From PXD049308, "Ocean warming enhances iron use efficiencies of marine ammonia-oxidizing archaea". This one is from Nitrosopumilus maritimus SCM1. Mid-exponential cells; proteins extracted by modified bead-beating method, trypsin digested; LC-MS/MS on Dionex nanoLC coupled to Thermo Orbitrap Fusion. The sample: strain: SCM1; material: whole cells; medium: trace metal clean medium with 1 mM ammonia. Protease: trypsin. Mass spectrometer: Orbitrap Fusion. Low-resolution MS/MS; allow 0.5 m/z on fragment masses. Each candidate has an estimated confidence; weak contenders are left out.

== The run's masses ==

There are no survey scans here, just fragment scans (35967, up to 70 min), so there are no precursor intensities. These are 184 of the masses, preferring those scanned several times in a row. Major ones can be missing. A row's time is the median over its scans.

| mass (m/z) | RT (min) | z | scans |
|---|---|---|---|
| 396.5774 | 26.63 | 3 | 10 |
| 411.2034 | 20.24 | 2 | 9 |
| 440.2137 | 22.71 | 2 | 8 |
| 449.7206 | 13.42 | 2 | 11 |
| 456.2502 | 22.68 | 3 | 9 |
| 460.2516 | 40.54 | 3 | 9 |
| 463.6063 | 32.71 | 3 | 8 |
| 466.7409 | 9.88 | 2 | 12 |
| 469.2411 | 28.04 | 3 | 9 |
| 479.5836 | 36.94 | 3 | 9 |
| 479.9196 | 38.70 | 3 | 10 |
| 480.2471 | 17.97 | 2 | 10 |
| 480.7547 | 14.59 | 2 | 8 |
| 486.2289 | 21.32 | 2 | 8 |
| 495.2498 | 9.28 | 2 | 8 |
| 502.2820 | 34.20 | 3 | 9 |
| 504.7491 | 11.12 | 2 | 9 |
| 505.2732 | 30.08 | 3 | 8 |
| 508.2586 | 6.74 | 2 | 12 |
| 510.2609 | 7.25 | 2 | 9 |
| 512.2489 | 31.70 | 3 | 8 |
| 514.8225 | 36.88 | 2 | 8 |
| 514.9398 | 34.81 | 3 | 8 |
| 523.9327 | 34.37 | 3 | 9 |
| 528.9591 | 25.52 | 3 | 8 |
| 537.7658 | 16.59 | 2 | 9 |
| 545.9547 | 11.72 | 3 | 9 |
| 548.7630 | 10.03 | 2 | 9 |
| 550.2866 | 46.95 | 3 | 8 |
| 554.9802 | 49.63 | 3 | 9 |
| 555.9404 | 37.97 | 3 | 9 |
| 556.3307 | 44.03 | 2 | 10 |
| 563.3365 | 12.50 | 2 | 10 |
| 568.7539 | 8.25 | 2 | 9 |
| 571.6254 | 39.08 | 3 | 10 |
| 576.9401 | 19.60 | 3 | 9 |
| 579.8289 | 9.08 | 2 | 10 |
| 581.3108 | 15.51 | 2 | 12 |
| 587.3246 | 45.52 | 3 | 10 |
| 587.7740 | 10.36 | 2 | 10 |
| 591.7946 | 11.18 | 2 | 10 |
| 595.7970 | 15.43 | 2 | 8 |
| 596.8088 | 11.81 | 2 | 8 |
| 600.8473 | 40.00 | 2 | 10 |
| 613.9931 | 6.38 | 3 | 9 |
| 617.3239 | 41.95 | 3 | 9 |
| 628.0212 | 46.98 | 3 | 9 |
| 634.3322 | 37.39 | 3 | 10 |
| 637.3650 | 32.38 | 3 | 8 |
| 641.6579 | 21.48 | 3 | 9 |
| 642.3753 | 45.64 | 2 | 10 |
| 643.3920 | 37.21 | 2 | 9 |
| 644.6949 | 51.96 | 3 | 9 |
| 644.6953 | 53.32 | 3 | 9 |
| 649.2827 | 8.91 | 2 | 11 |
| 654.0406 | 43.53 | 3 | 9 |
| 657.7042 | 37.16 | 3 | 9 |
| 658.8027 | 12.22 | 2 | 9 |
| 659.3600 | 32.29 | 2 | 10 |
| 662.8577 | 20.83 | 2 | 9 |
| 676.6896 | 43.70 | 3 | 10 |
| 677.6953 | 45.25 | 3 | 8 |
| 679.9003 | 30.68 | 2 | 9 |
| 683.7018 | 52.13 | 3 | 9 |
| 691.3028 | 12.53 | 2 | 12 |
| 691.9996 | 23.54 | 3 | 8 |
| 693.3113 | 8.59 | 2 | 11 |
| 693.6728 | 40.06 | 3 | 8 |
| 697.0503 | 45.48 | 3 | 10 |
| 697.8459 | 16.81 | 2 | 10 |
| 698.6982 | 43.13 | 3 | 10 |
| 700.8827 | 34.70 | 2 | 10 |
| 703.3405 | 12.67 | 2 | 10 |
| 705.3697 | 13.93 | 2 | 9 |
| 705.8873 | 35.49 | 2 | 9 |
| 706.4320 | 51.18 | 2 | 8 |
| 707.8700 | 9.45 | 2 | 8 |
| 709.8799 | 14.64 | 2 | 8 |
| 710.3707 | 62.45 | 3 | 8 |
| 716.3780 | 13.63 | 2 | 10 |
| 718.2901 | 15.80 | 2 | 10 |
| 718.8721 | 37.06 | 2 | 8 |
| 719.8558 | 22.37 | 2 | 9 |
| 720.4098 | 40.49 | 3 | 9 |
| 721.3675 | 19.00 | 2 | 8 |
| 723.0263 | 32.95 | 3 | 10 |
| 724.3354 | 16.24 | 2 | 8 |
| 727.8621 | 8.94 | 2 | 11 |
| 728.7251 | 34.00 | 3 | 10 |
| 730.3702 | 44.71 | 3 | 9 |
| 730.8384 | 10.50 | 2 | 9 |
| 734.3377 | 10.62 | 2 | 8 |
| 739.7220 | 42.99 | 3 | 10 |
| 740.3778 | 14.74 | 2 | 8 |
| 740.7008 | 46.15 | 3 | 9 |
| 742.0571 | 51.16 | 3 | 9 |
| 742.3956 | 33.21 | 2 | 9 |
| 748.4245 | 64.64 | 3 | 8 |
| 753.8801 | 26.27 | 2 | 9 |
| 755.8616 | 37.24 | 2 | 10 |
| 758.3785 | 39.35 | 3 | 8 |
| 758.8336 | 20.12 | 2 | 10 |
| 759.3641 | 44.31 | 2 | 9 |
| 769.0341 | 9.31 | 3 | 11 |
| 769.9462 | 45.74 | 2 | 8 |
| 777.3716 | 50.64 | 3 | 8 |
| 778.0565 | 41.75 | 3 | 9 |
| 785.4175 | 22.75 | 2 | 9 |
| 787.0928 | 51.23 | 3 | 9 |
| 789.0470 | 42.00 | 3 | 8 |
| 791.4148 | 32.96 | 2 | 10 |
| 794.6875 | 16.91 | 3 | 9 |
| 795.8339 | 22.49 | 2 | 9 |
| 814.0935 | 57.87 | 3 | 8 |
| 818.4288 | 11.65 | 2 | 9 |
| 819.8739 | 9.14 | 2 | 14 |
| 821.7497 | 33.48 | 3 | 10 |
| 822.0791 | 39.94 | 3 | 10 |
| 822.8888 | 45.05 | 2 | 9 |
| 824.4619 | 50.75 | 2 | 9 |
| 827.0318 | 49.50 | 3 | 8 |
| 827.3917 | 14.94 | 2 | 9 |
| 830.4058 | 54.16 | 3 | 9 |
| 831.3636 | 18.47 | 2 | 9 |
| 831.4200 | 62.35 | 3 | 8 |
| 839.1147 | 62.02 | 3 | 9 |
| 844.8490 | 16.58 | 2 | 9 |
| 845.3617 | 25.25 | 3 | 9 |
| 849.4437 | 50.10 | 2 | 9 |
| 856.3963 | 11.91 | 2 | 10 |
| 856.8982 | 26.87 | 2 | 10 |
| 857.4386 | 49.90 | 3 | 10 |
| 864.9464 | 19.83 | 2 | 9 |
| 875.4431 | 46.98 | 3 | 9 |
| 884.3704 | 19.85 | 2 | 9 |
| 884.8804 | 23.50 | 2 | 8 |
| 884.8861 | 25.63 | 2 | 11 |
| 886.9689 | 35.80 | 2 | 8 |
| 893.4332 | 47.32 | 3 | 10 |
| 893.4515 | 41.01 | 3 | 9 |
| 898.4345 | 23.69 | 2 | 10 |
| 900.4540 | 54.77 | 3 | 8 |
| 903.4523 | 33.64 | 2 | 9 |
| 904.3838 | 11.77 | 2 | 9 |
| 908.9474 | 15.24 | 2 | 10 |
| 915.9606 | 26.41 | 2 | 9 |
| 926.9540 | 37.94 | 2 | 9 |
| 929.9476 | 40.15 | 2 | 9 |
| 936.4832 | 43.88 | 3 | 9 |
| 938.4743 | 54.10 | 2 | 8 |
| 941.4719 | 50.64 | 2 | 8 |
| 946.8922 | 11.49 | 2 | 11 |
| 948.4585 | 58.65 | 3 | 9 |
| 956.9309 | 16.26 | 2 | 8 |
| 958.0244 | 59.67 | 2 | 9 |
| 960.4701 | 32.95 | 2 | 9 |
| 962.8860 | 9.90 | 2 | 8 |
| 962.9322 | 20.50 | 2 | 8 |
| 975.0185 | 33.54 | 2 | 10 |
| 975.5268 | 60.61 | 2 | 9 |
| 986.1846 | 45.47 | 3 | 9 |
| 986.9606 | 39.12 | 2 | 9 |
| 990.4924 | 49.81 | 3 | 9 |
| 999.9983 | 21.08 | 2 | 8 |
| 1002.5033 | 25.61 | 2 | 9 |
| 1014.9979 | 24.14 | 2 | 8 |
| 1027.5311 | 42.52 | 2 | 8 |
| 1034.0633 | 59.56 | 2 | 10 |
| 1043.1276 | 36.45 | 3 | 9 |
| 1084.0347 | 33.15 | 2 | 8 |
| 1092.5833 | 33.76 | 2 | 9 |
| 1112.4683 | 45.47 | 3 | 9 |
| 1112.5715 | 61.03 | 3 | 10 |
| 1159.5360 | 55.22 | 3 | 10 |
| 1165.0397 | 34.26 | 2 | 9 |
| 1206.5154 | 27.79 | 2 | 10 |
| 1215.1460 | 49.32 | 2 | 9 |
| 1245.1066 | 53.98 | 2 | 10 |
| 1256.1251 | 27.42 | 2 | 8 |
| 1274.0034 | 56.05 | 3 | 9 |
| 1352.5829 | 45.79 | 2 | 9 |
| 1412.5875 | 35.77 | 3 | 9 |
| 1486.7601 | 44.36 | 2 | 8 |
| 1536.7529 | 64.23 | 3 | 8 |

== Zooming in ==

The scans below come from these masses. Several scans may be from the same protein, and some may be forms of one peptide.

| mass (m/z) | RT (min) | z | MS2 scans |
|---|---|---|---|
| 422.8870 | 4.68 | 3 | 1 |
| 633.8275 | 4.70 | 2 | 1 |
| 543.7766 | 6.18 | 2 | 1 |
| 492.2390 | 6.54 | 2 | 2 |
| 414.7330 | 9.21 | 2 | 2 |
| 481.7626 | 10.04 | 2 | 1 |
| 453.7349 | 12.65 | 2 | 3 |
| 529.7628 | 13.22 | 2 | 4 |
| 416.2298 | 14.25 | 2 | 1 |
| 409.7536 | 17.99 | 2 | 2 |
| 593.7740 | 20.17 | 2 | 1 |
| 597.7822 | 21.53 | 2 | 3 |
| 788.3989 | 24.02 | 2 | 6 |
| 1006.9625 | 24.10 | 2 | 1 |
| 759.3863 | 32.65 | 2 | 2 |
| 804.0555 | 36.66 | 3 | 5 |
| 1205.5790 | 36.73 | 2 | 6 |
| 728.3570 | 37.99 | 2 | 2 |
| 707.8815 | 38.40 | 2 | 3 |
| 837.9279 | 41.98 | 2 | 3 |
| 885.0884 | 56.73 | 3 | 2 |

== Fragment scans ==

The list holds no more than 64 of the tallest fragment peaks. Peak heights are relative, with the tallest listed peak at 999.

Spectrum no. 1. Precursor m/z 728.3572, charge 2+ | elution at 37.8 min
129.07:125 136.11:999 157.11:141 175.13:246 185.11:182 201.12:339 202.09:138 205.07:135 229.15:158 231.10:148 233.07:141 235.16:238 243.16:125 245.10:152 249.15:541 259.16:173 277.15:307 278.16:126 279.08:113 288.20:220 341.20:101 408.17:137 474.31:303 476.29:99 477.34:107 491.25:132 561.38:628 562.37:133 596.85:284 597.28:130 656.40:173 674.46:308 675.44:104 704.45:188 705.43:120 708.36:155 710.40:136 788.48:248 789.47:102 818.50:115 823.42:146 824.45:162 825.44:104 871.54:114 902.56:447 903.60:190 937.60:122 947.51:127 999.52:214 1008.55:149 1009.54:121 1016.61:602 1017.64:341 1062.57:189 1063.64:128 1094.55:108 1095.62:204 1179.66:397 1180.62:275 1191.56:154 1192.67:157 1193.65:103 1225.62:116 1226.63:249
ID: EFYNNNLSWLR (very high, 99%)
Peak assignments: 136.11 (immonium Y) | 157.11 (y1-H2O) | 175.13 (y1) | 249.15 (a2) | 259.16 (b2-H2O) | 277.15 (b2) | 288.20 (y2) | 474.31 (y3) | 561.38 (y4) | 562.37 (y4 iso1) | 656.40 (y5-H2O) | 674.46 (y5) | 675.44 (y5 iso1) | 788.48 (y6) | 789.47 (y6 iso1) | 902.56 (y7) | 903.60 (y7 iso1) | 999.52 (y8-NH3) | 1016.61 (y8) | 1017.64 (y8 iso1) | 1179.66 (y9) | 1180.62 (y9 iso1)

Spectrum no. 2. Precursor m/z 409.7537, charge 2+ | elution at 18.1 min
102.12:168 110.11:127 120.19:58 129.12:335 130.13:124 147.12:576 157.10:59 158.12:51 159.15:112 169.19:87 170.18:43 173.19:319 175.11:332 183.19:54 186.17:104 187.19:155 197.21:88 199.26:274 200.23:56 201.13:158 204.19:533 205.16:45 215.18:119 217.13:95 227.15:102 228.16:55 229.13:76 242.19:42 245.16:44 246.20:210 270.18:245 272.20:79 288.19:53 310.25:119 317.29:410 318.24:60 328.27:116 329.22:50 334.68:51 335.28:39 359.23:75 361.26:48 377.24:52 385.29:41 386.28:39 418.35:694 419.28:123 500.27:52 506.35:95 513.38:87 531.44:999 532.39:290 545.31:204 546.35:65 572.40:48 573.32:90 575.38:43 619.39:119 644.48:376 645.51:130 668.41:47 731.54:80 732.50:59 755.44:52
ID: SSIITLGK (very high, 99%)
Peak assignments: 129.12 (y1-H2O) | 147.12 (y1 or a2) | 157.10 (b2-H2O) | 175.11 (b2) | 186.17 (y2-H2O) | 187.19 (y2-NH3) | 204.19 (y2) | 270.18 (b3-H2O) | 288.19 (b3) | 317.29 (y3) | 418.35 (y4) | 419.28 (y4 iso1) | 513.38 (y5-H2O) | 531.44 (y5) | 532.39 (y5 iso1) | 644.48 (y6) | 645.51 (y6 iso1) | 731.54 (y7)

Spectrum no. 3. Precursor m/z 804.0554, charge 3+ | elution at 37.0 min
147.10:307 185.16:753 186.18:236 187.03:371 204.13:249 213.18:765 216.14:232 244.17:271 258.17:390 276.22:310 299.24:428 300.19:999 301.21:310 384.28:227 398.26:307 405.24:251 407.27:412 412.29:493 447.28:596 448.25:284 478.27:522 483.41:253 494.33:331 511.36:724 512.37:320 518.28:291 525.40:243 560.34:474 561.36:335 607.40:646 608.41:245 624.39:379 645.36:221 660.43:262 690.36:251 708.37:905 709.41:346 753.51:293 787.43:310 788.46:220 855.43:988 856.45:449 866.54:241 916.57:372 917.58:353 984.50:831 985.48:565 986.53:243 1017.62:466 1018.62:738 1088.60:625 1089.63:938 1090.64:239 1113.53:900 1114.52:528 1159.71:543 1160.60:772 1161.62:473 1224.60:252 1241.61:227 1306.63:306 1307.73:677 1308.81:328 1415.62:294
ID: VLANLIQNESSQEEFTEAMEK (very high, 99%)
Peak assignments: 147.10 (y1) | 185.16 (a2) | 204.13 (y3^2+) | 213.18 (b2) | 276.22 (y2) | 398.26 (b4) | 407.27 (y3) | 478.27 (y4) | 483.41 (a5) | 494.33 (b5-NH3) | 511.36 (b5) | 512.37 (b5 iso1) | 607.40 (y5) | 608.41 (y5 iso1) | 624.39 (b6) | 690.36 (y6-H2O) | 708.37 (y6) | 709.41 (y6 iso1) | 855.43 (y7) | 856.45 (y7 iso1) | 866.54 (b8) | 984.50 (y8) | 985.48 (y8 iso1) | 1113.53 (y9) | 1114.52 (y9 iso1) | 1224.60 (y10-NH3) | 1241.61 (y10) | 1415.62 (y12)

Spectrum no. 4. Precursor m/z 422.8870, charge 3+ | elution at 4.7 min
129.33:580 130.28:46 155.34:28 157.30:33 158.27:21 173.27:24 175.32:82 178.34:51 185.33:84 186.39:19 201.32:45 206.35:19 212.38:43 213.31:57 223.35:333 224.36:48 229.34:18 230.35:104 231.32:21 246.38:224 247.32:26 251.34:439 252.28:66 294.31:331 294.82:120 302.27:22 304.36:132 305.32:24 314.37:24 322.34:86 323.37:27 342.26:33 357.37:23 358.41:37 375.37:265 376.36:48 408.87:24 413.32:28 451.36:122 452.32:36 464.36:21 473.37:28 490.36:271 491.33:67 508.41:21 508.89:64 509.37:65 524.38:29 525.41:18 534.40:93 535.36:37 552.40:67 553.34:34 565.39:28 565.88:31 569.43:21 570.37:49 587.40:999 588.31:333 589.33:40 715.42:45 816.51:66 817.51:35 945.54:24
ID: HLAETKPDEAR (very high, 99%)
Peak assignments: 175.32 (y1) | 223.35 (a2) | 246.38 (y2) | 251.34 (b2) | 294.31 (a3 or y5^2+) | 304.36 (b3-H2O) | 322.34 (b3) | 357.37 (y3-H2O) | 375.37 (y3) | 376.36 (y3 iso1) | 408.87 (y7^2+) | 451.36 (b4) | 452.32 (b4 iso1) | 490.36 (y4) | 491.33 (y4 iso1) | 508.89 (y9^2+) | 534.40 (b5-H2O) | 535.36 (b5-H2O iso1) | 552.40 (b5) | 565.39 (y10^2+) | 569.43 (y5-H2O) | 587.40 (y5) | 588.31 (y5 iso1) | 715.42 (y6) | 816.51 (y7) | 817.51 (y7 iso1) | 945.54 (y8)

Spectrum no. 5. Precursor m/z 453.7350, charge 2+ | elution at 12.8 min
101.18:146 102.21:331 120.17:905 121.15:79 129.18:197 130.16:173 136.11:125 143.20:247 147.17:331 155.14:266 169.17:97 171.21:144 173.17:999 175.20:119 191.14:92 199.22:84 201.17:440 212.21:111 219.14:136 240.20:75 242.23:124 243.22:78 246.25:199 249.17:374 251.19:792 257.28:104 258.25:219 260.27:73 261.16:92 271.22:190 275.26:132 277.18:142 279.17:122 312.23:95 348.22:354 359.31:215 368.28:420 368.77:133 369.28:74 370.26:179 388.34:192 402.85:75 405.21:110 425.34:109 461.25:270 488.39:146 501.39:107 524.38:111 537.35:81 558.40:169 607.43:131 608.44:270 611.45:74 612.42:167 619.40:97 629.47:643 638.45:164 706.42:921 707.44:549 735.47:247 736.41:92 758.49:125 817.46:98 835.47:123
ID: AESMELVK (very high, 99%)
Peak assignments: 129.18 (y1-H2O) | 147.17 (y1) | 173.17 (a2) | 201.17 (b2) | 246.25 (y2) | 260.27 (a3) | 359.31 (y3) | 488.39 (y4) | 619.40 (y5) | 706.42 (y6) | 707.44 (y6 iso1) | 817.46 (y7-H2O) | 835.47 (y7)

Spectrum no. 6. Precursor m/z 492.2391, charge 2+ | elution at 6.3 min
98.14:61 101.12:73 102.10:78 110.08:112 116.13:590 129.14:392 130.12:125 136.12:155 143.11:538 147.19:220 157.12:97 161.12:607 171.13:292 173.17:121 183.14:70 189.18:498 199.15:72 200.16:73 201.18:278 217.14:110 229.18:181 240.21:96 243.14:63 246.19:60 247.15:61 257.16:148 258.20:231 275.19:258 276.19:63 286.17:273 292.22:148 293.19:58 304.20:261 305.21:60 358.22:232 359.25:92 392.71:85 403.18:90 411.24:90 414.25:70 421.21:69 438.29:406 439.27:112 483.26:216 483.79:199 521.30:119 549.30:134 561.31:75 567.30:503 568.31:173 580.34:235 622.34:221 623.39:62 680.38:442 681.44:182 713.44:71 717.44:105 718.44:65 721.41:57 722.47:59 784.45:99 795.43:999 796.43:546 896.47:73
ID: STDIEYQK (very high, 99%)
Peak assignments: 129.14 (y1-H2O) | 136.12 (immonium Y) | 147.19 (y1) | 161.12 (a2) | 171.13 (b2-H2O) | 189.18 (b2) | 257.16 (y2-H2O) | 258.20 (y2-NH3) | 275.19 (y2) | 286.17 (b3-H2O) | 304.20 (b3) | 421.21 (y3-NH3) | 438.29 (y3) | 439.27 (y3 iso1) | 483.26 (parent-H2O^2+) | 549.30 (y4-H2O) | 567.30 (y4) | 568.31 (y4 iso1) | 680.38 (y5) | 681.44 (y5 iso1) | 795.43 (y6) | 796.43 (y6 iso1) | 896.47 (y7)

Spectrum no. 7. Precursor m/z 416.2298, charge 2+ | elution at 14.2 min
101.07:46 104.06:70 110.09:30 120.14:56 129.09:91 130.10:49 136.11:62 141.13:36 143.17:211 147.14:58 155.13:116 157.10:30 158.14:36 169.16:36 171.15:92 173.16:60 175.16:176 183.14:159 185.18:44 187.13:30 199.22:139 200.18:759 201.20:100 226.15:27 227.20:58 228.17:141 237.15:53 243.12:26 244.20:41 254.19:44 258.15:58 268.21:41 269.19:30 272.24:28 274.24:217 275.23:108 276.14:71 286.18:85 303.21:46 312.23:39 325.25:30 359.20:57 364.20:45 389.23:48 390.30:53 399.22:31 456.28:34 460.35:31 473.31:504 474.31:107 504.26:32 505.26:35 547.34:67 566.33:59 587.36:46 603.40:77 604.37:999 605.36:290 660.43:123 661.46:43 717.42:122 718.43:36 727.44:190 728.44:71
ID: NLMGIQR (very high, 99%)
Peak assignments: 104.06 (immonium M) | 157.10 (y1-H2O) | 158.14 (y1-NH3) | 175.16 (y1) | 200.18 (a2) | 228.17 (b2) | 286.18 (y2-NH3) | 303.21 (y2) | 359.20 (b3) | 456.28 (y4-NH3) | 473.31 (y4) | 474.31 (y4 iso1) | 587.36 (y5-NH3) | 604.37 (y5) | 605.36 (y5 iso1) | 717.42 (y6) | 718.43 (y6 iso1)

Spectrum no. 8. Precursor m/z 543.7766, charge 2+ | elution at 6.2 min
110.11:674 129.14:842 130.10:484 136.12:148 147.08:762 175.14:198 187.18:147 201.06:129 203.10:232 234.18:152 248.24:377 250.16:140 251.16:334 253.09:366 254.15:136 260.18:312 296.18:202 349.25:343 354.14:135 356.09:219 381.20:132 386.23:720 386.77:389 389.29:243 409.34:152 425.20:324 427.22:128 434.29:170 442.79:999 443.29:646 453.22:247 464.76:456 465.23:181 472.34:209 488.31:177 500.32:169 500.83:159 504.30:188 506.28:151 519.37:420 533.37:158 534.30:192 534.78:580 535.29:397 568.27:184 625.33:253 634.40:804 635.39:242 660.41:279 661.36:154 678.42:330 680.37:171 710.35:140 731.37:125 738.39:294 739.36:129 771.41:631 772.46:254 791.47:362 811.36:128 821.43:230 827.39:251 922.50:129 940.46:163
ID: SDLHDGITTK (very high, 99%)
Peak assignments: 110.11 (immonium H) | 129.14 (y1-H2O) | 147.08 (y1) | 175.14 (a2) | 203.10 (b2) | 248.24 (y2) | 260.18 (y5^2+) | 349.25 (y3) | 386.23 (y7^2+) | 442.79 (y8^2+) | 453.22 (b4) | 500.32 (y9^2+) | 519.37 (y5) | 534.78 (parent-H2O^2+) | 568.27 (b5) | 625.33 (b6) | 634.40 (y6) | 635.39 (y6 iso1) | 710.35 (a7) | 738.39 (b7) | 739.36 (b7 iso1) | 771.41 (y7) | 772.46 (y7 iso1) | 821.43 (b8-H2O) | 922.50 (b9-H2O) | 940.46 (b9)

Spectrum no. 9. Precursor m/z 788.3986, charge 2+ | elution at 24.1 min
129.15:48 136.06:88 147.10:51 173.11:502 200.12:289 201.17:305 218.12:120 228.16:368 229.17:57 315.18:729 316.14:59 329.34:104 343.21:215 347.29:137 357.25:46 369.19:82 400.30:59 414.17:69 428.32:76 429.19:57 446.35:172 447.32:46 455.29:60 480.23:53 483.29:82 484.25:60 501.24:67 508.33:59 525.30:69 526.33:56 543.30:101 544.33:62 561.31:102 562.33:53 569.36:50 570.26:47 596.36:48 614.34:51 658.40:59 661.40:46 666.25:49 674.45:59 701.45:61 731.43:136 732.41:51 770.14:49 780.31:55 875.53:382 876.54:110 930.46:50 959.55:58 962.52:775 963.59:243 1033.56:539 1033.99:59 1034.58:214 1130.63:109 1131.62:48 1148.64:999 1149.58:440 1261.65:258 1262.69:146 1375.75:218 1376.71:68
ID: SINLDASSGGIDVEAK (very high, 99%)
Peak assignments: 129.15 (y1-H2O) | 147.10 (y1) | 173.11 (a2) | 200.12 (y2-H2O) | 201.17 (b2) | 218.12 (y2) | 315.18 (b3) | 347.29 (y3) | 400.30 (a4) | 446.35 (y4) | 447.32 (y4 iso1) | 525.30 (b5-H2O) | 543.30 (b5) | 561.31 (y5) | 596.36 (b6-H2O) | 614.34 (b6) | 674.45 (y6) | 701.45 (b7) | 731.43 (y7) | 732.41 (y7 iso1) | 875.53 (y9) | 876.54 (y9 iso1) | 962.52 (y10) | 963.59 (y10 iso1) | 1033.56 (y11) | 1130.63 (b12) | 1148.64 (y12) | 1149.58 (y12 iso1) | 1261.65 (y13) | 1262.69 (y13 iso1) | 1375.75 (y14) | 1376.71 (y14 iso1)

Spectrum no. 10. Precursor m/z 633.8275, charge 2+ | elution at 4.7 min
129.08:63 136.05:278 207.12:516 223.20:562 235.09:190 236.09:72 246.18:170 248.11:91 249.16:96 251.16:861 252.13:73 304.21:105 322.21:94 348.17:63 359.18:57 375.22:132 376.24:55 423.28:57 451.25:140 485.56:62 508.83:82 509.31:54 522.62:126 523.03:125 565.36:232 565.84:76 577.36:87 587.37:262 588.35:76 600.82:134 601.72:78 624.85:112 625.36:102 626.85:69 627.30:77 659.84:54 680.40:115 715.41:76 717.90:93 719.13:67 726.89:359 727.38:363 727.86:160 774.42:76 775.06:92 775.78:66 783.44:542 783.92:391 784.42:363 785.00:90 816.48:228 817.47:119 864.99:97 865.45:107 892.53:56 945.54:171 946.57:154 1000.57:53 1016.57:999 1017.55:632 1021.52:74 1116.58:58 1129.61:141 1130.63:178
The same neutral mass as scan 4, in a different charge state and at about the same time. Recurring here: that scan's y2, y3, y5, y6, y7, y8, y9^2+ and y10^2+.
ID: HLAETKPDEAR (very high, 99%)
Peak assignments: 223.20 (a2) | 246.18 (y2) | 251.16 (b2) | 304.21 (b3-H2O) | 322.21 (b3) | 375.22 (y3) | 423.28 (a4) | 451.25 (b4) | 508.83 (y9^2+) | 565.36 (y10^2+) | 587.37 (y5) | 588.35 (y5 iso1) | 624.85 (parent-H2O^2+) | 680.40 (b6) | 715.41 (y6) | 816.48 (y7) | 817.47 (y7 iso1) | 892.53 (b8) | 945.54 (y8) | 1016.57 (y9) | 1017.55 (y9 iso1) | 1021.52 (b9) | 1129.61 (y10)

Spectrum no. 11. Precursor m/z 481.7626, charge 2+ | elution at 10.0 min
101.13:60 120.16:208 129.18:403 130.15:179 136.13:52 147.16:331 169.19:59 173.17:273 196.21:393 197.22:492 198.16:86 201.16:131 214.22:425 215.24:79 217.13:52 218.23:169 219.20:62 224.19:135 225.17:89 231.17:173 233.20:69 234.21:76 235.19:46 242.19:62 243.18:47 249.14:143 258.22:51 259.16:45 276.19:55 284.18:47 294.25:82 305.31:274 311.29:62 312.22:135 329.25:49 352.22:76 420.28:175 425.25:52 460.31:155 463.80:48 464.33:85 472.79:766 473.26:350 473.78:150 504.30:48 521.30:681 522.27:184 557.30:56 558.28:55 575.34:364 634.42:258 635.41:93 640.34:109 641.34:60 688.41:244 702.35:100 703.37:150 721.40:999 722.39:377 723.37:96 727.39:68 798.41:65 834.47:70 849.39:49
ID: QISLTDSAK (very high, 99%)
Peak assignments: 101.13 (a1) | 129.18 (y1-H2O) | 147.16 (y1) | 201.16 (y2-NH3) | 214.22 (a2) | 218.23 (y2) | 224.19 (b2-H2O) | 242.19 (b2) | 305.31 (y3) | 311.29 (b3-H2O) | 312.22 (b3-NH3) | 329.25 (b3) | 420.28 (y4) | 425.25 (b4-NH3) | 472.79 (parent-H2O^2+) | 504.30 (y5-NH3) | 521.30 (y5) | 522.27 (y5 iso1) | 634.42 (y6) | 635.41 (y6 iso1) | 640.34 (b6-H2O) | 721.40 (y7) | 722.39 (y7 iso1) | 727.39 (b7-H2O) | 798.41 (b8-H2O) | 834.47 (y8)

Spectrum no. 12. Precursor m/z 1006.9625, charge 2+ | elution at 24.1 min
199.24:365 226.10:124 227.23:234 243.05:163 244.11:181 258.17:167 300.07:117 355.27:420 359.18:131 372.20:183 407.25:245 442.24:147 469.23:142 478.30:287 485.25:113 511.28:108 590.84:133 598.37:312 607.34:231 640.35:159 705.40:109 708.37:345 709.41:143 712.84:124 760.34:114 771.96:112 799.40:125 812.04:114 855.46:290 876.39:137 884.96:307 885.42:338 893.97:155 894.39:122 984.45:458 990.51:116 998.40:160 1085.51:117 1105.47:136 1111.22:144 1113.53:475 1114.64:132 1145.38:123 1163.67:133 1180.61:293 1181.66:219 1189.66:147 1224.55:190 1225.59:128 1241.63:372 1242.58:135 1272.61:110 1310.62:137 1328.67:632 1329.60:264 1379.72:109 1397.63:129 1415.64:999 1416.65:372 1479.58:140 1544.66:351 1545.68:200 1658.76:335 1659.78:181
Compared with scan 3, this peptide measures about 397.23 Da lighter. Shared peaks include scan 3's y4, y5, y6, y7, y8, y9, y10 and y12. Shifted by that mass: that scan's b6 to 227.23 (b2 here), b8 to 469.23 (b4 here).
ID: LIQNESSQEEFTEAMEK (very high, 99%)
Peak assignments: 199.24 (a2) | 227.23 (b2) | 258.17 (y2-H2O) | 355.27 (b3) | 407.25 (y3) | 469.23 (b4) | 478.30 (y4) | 598.37 (b5) | 607.34 (y5) | 708.37 (y6) | 709.41 (y6 iso1) | 855.46 (y7) | 884.96 (y15-H2O^2+) | 893.97 (y15^2+) | 984.45 (y8) | 1113.53 (y9) | 1114.64 (y9 iso1) | 1224.55 (y10-NH3) | 1225.59 (y10-NH3 iso1) | 1241.63 (y10) | 1242.58 (y10 iso1) | 1310.62 (y11-H2O) | 1328.67 (y11) | 1329.60 (y11 iso1) | 1397.63 (y12-H2O) | 1415.64 (y12) | 1416.65 (y12 iso1) | 1544.66 (y13) | 1545.68 (y13 iso1) | 1658.76 (y14) | 1659.78 (y14 iso1)

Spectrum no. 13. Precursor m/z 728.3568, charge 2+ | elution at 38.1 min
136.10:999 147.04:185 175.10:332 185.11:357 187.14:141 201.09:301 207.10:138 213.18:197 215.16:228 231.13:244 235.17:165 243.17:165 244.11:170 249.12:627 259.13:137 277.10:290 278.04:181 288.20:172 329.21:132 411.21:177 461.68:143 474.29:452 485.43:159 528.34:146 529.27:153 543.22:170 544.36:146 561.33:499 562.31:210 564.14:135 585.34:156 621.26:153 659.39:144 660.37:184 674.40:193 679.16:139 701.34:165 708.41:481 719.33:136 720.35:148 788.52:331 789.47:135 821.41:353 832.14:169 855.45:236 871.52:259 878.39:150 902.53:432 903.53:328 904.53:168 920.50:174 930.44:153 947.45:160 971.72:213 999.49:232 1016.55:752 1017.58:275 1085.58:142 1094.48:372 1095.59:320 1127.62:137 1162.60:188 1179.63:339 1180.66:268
Same precursor as scan 1 and at about the same time. Recurring here: scan 1's y2, y3, y4, y5, y6, y7, y8 and y9.
ID: EFYNNNLSWLR (very high, 99%)
Peak assignments: 136.10 (immonium Y) | 175.10 (y1) | 249.12 (a2) | 259.13 (b2-H2O) | 277.10 (b2) | 288.20 (y2) | 474.29 (y3) | 561.33 (y4) | 562.31 (y4 iso1) | 674.40 (y5) | 719.33 (parent-H2O^2+) | 788.52 (y6) | 789.47 (y6 iso1) | 878.39 (b7-NH3) | 902.53 (y7) | 999.49 (y8-NH3) | 1016.55 (y8) | 1017.58 (y8 iso1) | 1162.60 (y9-NH3) | 1179.63 (y9) | 1180.66 (y9 iso1)

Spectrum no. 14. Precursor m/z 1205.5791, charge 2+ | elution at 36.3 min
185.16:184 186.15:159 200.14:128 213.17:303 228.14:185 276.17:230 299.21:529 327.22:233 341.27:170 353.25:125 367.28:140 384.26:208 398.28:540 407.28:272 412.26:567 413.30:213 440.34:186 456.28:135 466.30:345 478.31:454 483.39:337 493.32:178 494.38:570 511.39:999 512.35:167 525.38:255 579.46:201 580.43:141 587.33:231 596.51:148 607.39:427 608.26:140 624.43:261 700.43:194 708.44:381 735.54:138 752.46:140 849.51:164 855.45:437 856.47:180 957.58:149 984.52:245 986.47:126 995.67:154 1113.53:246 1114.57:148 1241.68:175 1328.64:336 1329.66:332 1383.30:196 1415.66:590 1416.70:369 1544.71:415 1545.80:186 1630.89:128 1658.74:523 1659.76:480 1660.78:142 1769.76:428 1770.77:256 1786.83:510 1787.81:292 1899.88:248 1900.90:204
The same neutral mass as scan 3, in a different charge state. Shared peaks include that scan's y3, y4, y6, y7, y8, y9, y10 and y12.
ID: VLANLIQNESSQEEFTEAMEK (very high, 99%)
Peak assignments: 185.16 (a2) | 213.17 (b2) | 276.17 (y2) | 398.28 (b4) | 407.28 (y3) | 478.31 (y4) | 483.39 (a5) | 493.32 (b5-H2O) | 494.38 (b5-NH3) | 511.39 (b5) | 512.35 (b5 iso1) | 596.51 (a6) | 607.39 (y5 or b6-NH3) | 624.43 (b6) | 708.44 (y6) | 735.54 (b7-NH3) | 752.46 (b7) | 849.51 (b8-NH3) | 855.45 (y7) | 856.47 (y7 iso1) | 984.52 (y8) | 995.67 (b9) | 1113.53 (y9) | 1114.57 (y9 iso1) | 1241.68 (y10) | 1328.64 (y11) | 1329.66 (y11 iso1) | 1415.66 (y12) | 1416.70 (y12 iso1) | 1544.71 (y13) | 1545.80 (y13 iso1) | 1658.74 (y14) | 1659.76 (y14 iso1) | 1769.76 (y15-NH3) | 1770.77 (y15-NH3 iso1) | 1786.83 (y15) | 1787.81 (y15 iso1) | 1899.88 (y16) | 1900.90 (y16 iso1)

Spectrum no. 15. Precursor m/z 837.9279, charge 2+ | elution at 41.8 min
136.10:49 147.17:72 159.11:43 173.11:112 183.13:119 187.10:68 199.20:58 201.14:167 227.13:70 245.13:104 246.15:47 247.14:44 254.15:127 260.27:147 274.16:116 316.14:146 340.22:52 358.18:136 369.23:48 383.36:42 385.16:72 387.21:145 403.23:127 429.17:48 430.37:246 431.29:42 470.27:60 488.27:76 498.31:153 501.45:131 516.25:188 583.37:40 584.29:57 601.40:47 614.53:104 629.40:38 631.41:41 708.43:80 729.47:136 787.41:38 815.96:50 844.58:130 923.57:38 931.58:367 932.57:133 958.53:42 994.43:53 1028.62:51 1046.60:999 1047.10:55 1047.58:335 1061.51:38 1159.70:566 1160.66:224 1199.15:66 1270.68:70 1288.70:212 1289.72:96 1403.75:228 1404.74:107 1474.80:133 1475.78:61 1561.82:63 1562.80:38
ID: LSADELDSDDLAGLLK (very high, 99%)
Peak assignments: 147.17 (y1) | 173.11 (a2) | 183.13 (b2-H2O) | 201.14 (b2) | 254.15 (b3-H2O) | 260.27 (y2) | 369.23 (b4-H2O) | 387.21 (b4) | 430.37 (y4) | 431.29 (y4 iso1) | 488.27 (a5) | 498.31 (b5-H2O) | 501.45 (y5) | 516.25 (b5) | 601.40 (a6) | 614.53 (y6) | 629.40 (b6) | 729.47 (y7) | 844.58 (y8) | 931.58 (y9) | 932.57 (y9 iso1) | 1028.62 (y10-H2O) | 1046.60 (y10) | 1061.51 (b10) | 1159.70 (y11) | 1160.66 (y11 iso1) | 1270.68 (y12-H2O) | 1288.70 (y12) | 1289.72 (y12 iso1) | 1403.75 (y13) | 1404.74 (y13 iso1) | 1474.80 (y14) | 1475.78 (y14 iso1) | 1561.82 (y15) | 1562.80 (y15 iso1)

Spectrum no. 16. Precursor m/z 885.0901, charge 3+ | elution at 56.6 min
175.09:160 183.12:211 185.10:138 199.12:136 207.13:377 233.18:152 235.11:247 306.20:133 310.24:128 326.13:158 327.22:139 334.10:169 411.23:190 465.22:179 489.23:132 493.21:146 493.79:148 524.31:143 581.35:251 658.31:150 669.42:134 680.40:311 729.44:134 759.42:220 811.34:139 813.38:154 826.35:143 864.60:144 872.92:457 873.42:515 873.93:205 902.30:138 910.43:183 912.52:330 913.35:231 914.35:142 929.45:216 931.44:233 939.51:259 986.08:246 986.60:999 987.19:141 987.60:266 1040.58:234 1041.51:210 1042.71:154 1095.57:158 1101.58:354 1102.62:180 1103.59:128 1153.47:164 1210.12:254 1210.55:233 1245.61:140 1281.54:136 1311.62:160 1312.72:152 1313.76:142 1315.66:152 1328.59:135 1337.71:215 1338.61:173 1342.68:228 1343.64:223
ID: FWPTFFPYTEPSLQTMVYNER (very high, 99%)
Peak assignments: 175.09 (y1) | 306.20 (a2) | 334.10 (b2) | 581.35 (y4) | 669.42 (y11^2+) | 680.40 (y5) | 811.34 (y6) | 826.35 (b6) | 912.52 (y7) | 913.35 (y7 iso1) | 1040.58 (y8) | 1337.71 (y11) | 1338.61 (y11 iso1)

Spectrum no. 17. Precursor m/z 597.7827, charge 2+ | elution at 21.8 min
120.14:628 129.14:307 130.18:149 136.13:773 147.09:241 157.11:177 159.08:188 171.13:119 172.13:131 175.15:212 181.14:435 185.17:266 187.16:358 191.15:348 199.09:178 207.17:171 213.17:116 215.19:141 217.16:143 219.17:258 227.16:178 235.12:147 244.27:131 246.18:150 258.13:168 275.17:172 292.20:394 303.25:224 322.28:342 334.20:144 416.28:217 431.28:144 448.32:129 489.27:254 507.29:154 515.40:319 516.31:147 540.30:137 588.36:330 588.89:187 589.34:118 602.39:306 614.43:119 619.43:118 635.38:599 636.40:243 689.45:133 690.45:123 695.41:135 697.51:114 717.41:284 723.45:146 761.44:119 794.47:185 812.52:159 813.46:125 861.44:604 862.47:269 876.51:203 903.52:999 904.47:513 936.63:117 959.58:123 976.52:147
ID: YQWDINEAR (very high, 99%)
Peak assignments: 157.11 (y1-H2O) | 159.08 (immonium W) | 175.15 (y1) | 246.18 (y2) | 275.17 (b2-NH3) | 292.20 (b2) | 489.27 (y4) | 588.36 (parent-H2O^2+) | 602.39 (y5) | 717.41 (y6) | 903.52 (y7) | 904.47 (y7 iso1)

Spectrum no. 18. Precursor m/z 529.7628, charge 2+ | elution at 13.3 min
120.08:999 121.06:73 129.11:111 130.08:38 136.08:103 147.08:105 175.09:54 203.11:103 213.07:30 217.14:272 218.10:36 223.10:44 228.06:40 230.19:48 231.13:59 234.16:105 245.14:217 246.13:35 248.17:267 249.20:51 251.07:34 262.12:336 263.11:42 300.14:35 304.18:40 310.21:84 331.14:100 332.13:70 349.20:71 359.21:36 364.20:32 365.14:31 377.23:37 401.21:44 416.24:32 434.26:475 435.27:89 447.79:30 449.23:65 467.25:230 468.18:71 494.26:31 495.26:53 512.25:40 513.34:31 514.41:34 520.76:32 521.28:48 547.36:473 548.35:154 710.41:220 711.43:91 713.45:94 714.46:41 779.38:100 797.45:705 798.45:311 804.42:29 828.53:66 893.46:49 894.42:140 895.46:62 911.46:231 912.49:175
ID: FNSYIGETK (very high, 99%)
Peak assignments: 129.11 (y1-H2O) | 136.08 (immonium Y) | 147.08 (y1) | 230.19 (y2-H2O) | 231.13 (y2-NH3) | 234.16 (a2) | 245.14 (b2-NH3) | 248.17 (y2) | 262.12 (b2) | 331.14 (b3-H2O) | 349.20 (b3) | 359.21 (y3-H2O) | 377.23 (y3) | 416.24 (y4-H2O) | 434.26 (y4) | 435.27 (y4 iso1) | 494.26 (b4-H2O) | 495.26 (b4-NH3) | 512.25 (b4) | 520.76 (parent-H2O^2+) | 547.36 (y5) | 548.35 (y5 iso1) | 710.41 (y6) | 711.43 (y6 iso1) | 779.38 (y7-H2O) | 797.45 (y7) | 798.45 (y7 iso1) | 893.46 (y8-H2O) | 894.42 (b8-H2O or y8-NH3) | 911.46 (y8) | 912.49 (b8)

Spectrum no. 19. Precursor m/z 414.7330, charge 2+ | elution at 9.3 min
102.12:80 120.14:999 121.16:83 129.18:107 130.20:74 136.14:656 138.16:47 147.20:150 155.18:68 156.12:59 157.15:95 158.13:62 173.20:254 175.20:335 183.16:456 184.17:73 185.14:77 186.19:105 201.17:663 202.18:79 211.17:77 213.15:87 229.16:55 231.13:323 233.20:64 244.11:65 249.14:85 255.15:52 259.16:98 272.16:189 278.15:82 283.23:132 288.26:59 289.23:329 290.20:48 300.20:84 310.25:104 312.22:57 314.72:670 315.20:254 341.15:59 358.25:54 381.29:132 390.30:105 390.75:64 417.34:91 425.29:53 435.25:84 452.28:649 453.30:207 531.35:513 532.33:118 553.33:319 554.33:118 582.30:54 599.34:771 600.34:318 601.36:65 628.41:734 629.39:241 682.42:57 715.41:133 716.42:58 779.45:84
ID: LSPDQIR (very high, 98%)
Peak assignments: 157.15 (y1-H2O) | 173.20 (a2) | 175.20 (y1) | 183.16 (b2-H2O) | 201.17 (b2) | 288.26 (y2) | 314.72 (y5^2+) | 358.25 (y6^2+) | 531.35 (y4) | 532.33 (y4 iso1) | 628.41 (y5) | 629.39 (y5 iso1) | 715.41 (y6) | 716.42 (y6 iso1)

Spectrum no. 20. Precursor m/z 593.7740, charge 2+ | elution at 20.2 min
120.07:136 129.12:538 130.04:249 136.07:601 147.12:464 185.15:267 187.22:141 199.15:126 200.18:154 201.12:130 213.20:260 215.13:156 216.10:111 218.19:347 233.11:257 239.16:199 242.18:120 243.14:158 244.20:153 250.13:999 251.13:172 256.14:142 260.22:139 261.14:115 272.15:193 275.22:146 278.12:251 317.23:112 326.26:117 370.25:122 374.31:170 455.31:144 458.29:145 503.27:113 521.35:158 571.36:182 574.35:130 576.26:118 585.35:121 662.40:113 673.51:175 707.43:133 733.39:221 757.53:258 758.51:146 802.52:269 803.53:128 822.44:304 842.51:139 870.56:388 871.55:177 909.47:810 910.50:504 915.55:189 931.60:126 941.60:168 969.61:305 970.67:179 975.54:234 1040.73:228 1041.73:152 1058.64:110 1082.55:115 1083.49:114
ID: NYSDDAFNIK (very high, 99%)
Peak assignments: 120.07 (immonium F) | 129.12 (y1-H2O) | 136.07 (immonium Y) | 147.12 (y1) | 242.18 (y2-H2O) | 250.13 (a2) | 260.22 (y2) | 278.12 (b2) | 374.31 (y3) | 455.31 (y8^2+) | 503.27 (y4-H2O) | 521.35 (y4) | 707.43 (y6) | 822.44 (y7) | 909.47 (y8) | 910.50 (y8 iso1)

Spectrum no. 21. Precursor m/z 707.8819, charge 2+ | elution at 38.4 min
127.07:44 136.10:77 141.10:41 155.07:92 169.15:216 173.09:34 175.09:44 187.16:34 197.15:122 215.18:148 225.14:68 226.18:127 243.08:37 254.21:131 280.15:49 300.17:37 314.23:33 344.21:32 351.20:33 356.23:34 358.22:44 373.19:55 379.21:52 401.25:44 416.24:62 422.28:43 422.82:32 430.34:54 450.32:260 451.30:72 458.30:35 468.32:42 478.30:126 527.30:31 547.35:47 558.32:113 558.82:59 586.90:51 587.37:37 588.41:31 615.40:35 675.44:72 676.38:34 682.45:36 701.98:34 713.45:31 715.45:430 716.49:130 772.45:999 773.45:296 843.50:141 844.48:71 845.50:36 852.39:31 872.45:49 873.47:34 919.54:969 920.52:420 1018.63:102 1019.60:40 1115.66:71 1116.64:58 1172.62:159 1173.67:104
ID: ELGPVFGPAMGLAR (very high, 99%)
Peak assignments: 175.09 (y1) | 215.18 (a2) | 225.14 (b2-H2O) | 226.18 (b2-NH3) | 243.08 (b2) | 300.17 (b3) | 358.22 (y7^2+) | 379.21 (b4-H2O) | 416.24 (y4) | 468.32 (a5) | 478.30 (b5-H2O) | 547.35 (y5) | 558.32 (y11^2+) | 586.90 (y12^2+) | 615.40 (a6) | 682.45 (b7-H2O) | 715.45 (y7) | 716.49 (y7 iso1) | 772.45 (y8) | 773.45 (y8 iso1) | 919.54 (y9) | 920.52 (y9 iso1) | 1018.63 (y10) | 1019.60 (y10 iso1) | 1115.66 (y11) | 1116.64 (y11 iso1) | 1172.62 (y12) | 1173.67 (y12 iso1)

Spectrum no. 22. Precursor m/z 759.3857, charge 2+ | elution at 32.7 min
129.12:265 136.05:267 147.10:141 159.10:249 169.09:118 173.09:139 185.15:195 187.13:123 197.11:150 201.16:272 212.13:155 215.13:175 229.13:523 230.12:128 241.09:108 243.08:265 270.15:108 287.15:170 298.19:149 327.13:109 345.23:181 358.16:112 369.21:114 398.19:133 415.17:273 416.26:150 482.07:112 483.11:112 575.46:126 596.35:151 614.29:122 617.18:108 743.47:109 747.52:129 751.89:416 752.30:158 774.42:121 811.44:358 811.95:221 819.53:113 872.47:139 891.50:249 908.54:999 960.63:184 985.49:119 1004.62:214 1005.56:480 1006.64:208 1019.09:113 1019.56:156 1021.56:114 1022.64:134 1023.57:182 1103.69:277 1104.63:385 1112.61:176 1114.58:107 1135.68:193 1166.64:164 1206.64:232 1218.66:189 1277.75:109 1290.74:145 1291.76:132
ID: NNWVDAAGDTITLK (high, 90%)
Peak assignments: 129.12 (y1-H2O) | 147.10 (y1) | 159.10 (immonium W) | 201.16 (a2) | 212.13 (b2-NH3) | 229.13 (b2) | 398.19 (b3-NH3) | 415.17 (b3) | 575.46 (y5) | 747.52 (y7) | 811.44 (b8-NH3) | 1004.62 (y10) | 1103.69 (y11)

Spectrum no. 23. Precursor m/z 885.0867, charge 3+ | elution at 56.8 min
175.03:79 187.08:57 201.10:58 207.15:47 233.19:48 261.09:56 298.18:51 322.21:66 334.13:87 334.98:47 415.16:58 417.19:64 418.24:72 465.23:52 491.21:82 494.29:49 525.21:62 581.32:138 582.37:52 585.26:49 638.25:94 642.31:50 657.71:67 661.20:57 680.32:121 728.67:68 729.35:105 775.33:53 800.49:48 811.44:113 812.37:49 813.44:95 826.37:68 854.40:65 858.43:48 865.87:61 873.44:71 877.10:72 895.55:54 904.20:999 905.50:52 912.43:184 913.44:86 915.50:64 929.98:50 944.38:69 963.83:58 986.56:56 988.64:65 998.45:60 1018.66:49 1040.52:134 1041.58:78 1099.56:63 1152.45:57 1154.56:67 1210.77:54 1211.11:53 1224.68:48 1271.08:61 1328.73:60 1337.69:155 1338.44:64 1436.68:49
Same precursor as scan 16 and at about the same time. Shared peaks include that scan's b2, b6, y4, y5, y6, y7, y8 and y11.
ID: FWPTFFPYTEPSLQTMVYNER (very high, 99%)
Peak assignments: 334.13 (b2) | 418.24 (y3) | 581.32 (y4) | 582.37 (y4 iso1) | 680.32 (y5) | 811.44 (y6) | 812.37 (y6 iso1) | 826.37 (b6) | 865.87 (y14^2+) | 912.43 (y7) | 913.44 (y7 iso1) | 1040.52 (y8) | 1041.58 (y8 iso1) | 1337.69 (y11)

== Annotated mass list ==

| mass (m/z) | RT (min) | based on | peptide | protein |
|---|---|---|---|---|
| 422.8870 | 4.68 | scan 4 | HLAETKPDEAR | phenylalanine--tRNA ligase (A9A4T1) |
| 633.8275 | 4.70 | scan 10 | HLAETKPDEAR | phenylalanine--tRNA ligase (A9A4T1) |
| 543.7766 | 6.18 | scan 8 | SDLHDGITTK | Uncharacterized protein (A9A3T5) |
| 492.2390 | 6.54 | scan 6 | STDIEYQK | Chemotaxis methyl-accepting receptor HlyB-like 4HB MCP domain-containing protein (A9A3P8) |
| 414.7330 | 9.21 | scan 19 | LSPDQIR | phenylalanine--tRNA ligase (A9A4T1) |
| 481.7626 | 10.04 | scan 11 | QISLTDSAK | phenylalanine--tRNA ligase (A9A4T1) |
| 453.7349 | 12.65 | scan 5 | AESMELVK | Chemotaxis methyl-accepting receptor HlyB-like 4HB MCP domain-containing protein (A9A3P8) |
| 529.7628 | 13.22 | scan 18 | FNSYIGETK | Chemotaxis methyl-accepting receptor HlyB-like 4HB MCP domain-containing protein (A9A3P8) |
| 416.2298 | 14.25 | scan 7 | NLMGIQR | phenylalanine--tRNA ligase (A9A4T1) |
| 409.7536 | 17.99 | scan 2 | SSIITLGK | phenylalanine--tRNA ligase (A9A4T1) |
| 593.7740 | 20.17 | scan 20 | NYSDDAFNIK | Uncharacterized protein (A9A3T5) |
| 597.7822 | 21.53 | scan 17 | YQWDINEAR | phenylalanine--tRNA ligase (A9A4T1) |
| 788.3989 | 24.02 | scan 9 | SINLDASSGGIDVEAK | phenylalanine--tRNA ligase (A9A4T1) |
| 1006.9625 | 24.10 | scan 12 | LIQNESSQEEFTEAMEK | Chemotaxis methyl-accepting receptor HlyB-like 4HB MCP domain-containing protein (A9A3P8) |
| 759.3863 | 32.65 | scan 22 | NNWVDAAGDTITLK | phenylalanine--tRNA ligase (A9A4T1) |
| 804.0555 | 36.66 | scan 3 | VLANLIQNESSQEEFTEAMEK | Chemotaxis methyl-accepting receptor HlyB-like 4HB MCP domain-containing protein (A9A3P8) |
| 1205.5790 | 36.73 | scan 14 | VLANLIQNESSQEEFTEAMEK | Chemotaxis methyl-accepting receptor HlyB-like 4HB MCP domain-containing protein (A9A3P8) |
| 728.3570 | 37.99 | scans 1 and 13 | EFYNNNLSWLR | phenylalanine--tRNA ligase (A9A4T1) |
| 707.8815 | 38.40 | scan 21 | ELGPVFGPAMGLAR | phenylalanine--tRNA ligase (A9A4T1) |
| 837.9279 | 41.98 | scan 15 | LSADELDSDDLAGLLK | phenylalanine--tRNA ligase (A9A4T1) |
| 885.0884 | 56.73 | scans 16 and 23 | FWPTFFPYTEPSLQTMVYNER | phenylalanine--tRNA ligase (A9A4T1) |

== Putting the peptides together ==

- Scans 1, 2, 4, 7, 9, 10, 11, 13, 15, 16, 17, 19, 21, 22 and 23: 12 peptides of phenylalanine--tRNA ligase (Nmar_1489, A9A4T1). These scans cover residues 34-40, 59-66, 97-110, 112-125, 145-160, 174-198, 288-296, 311-321, 358-364, 377-397 and 446-456 of its 462 residues.
- Scans 3, 5, 6, 12, 14 and 18: 5 peptides of Chemotaxis methyl-accepting receptor HlyB-like 4HB MCP domain-containing protein (Nmar_1414, A9A3P8). These scans cover residues 57-64, 116-145 and 151-158 of its 165 residues.
- Scans 8 and 20: 2 peptides of Uncharacterized protein (Nmar_1451, A9A3T5). These scans cover residues 11-20 and 56-65 of its 102 residues.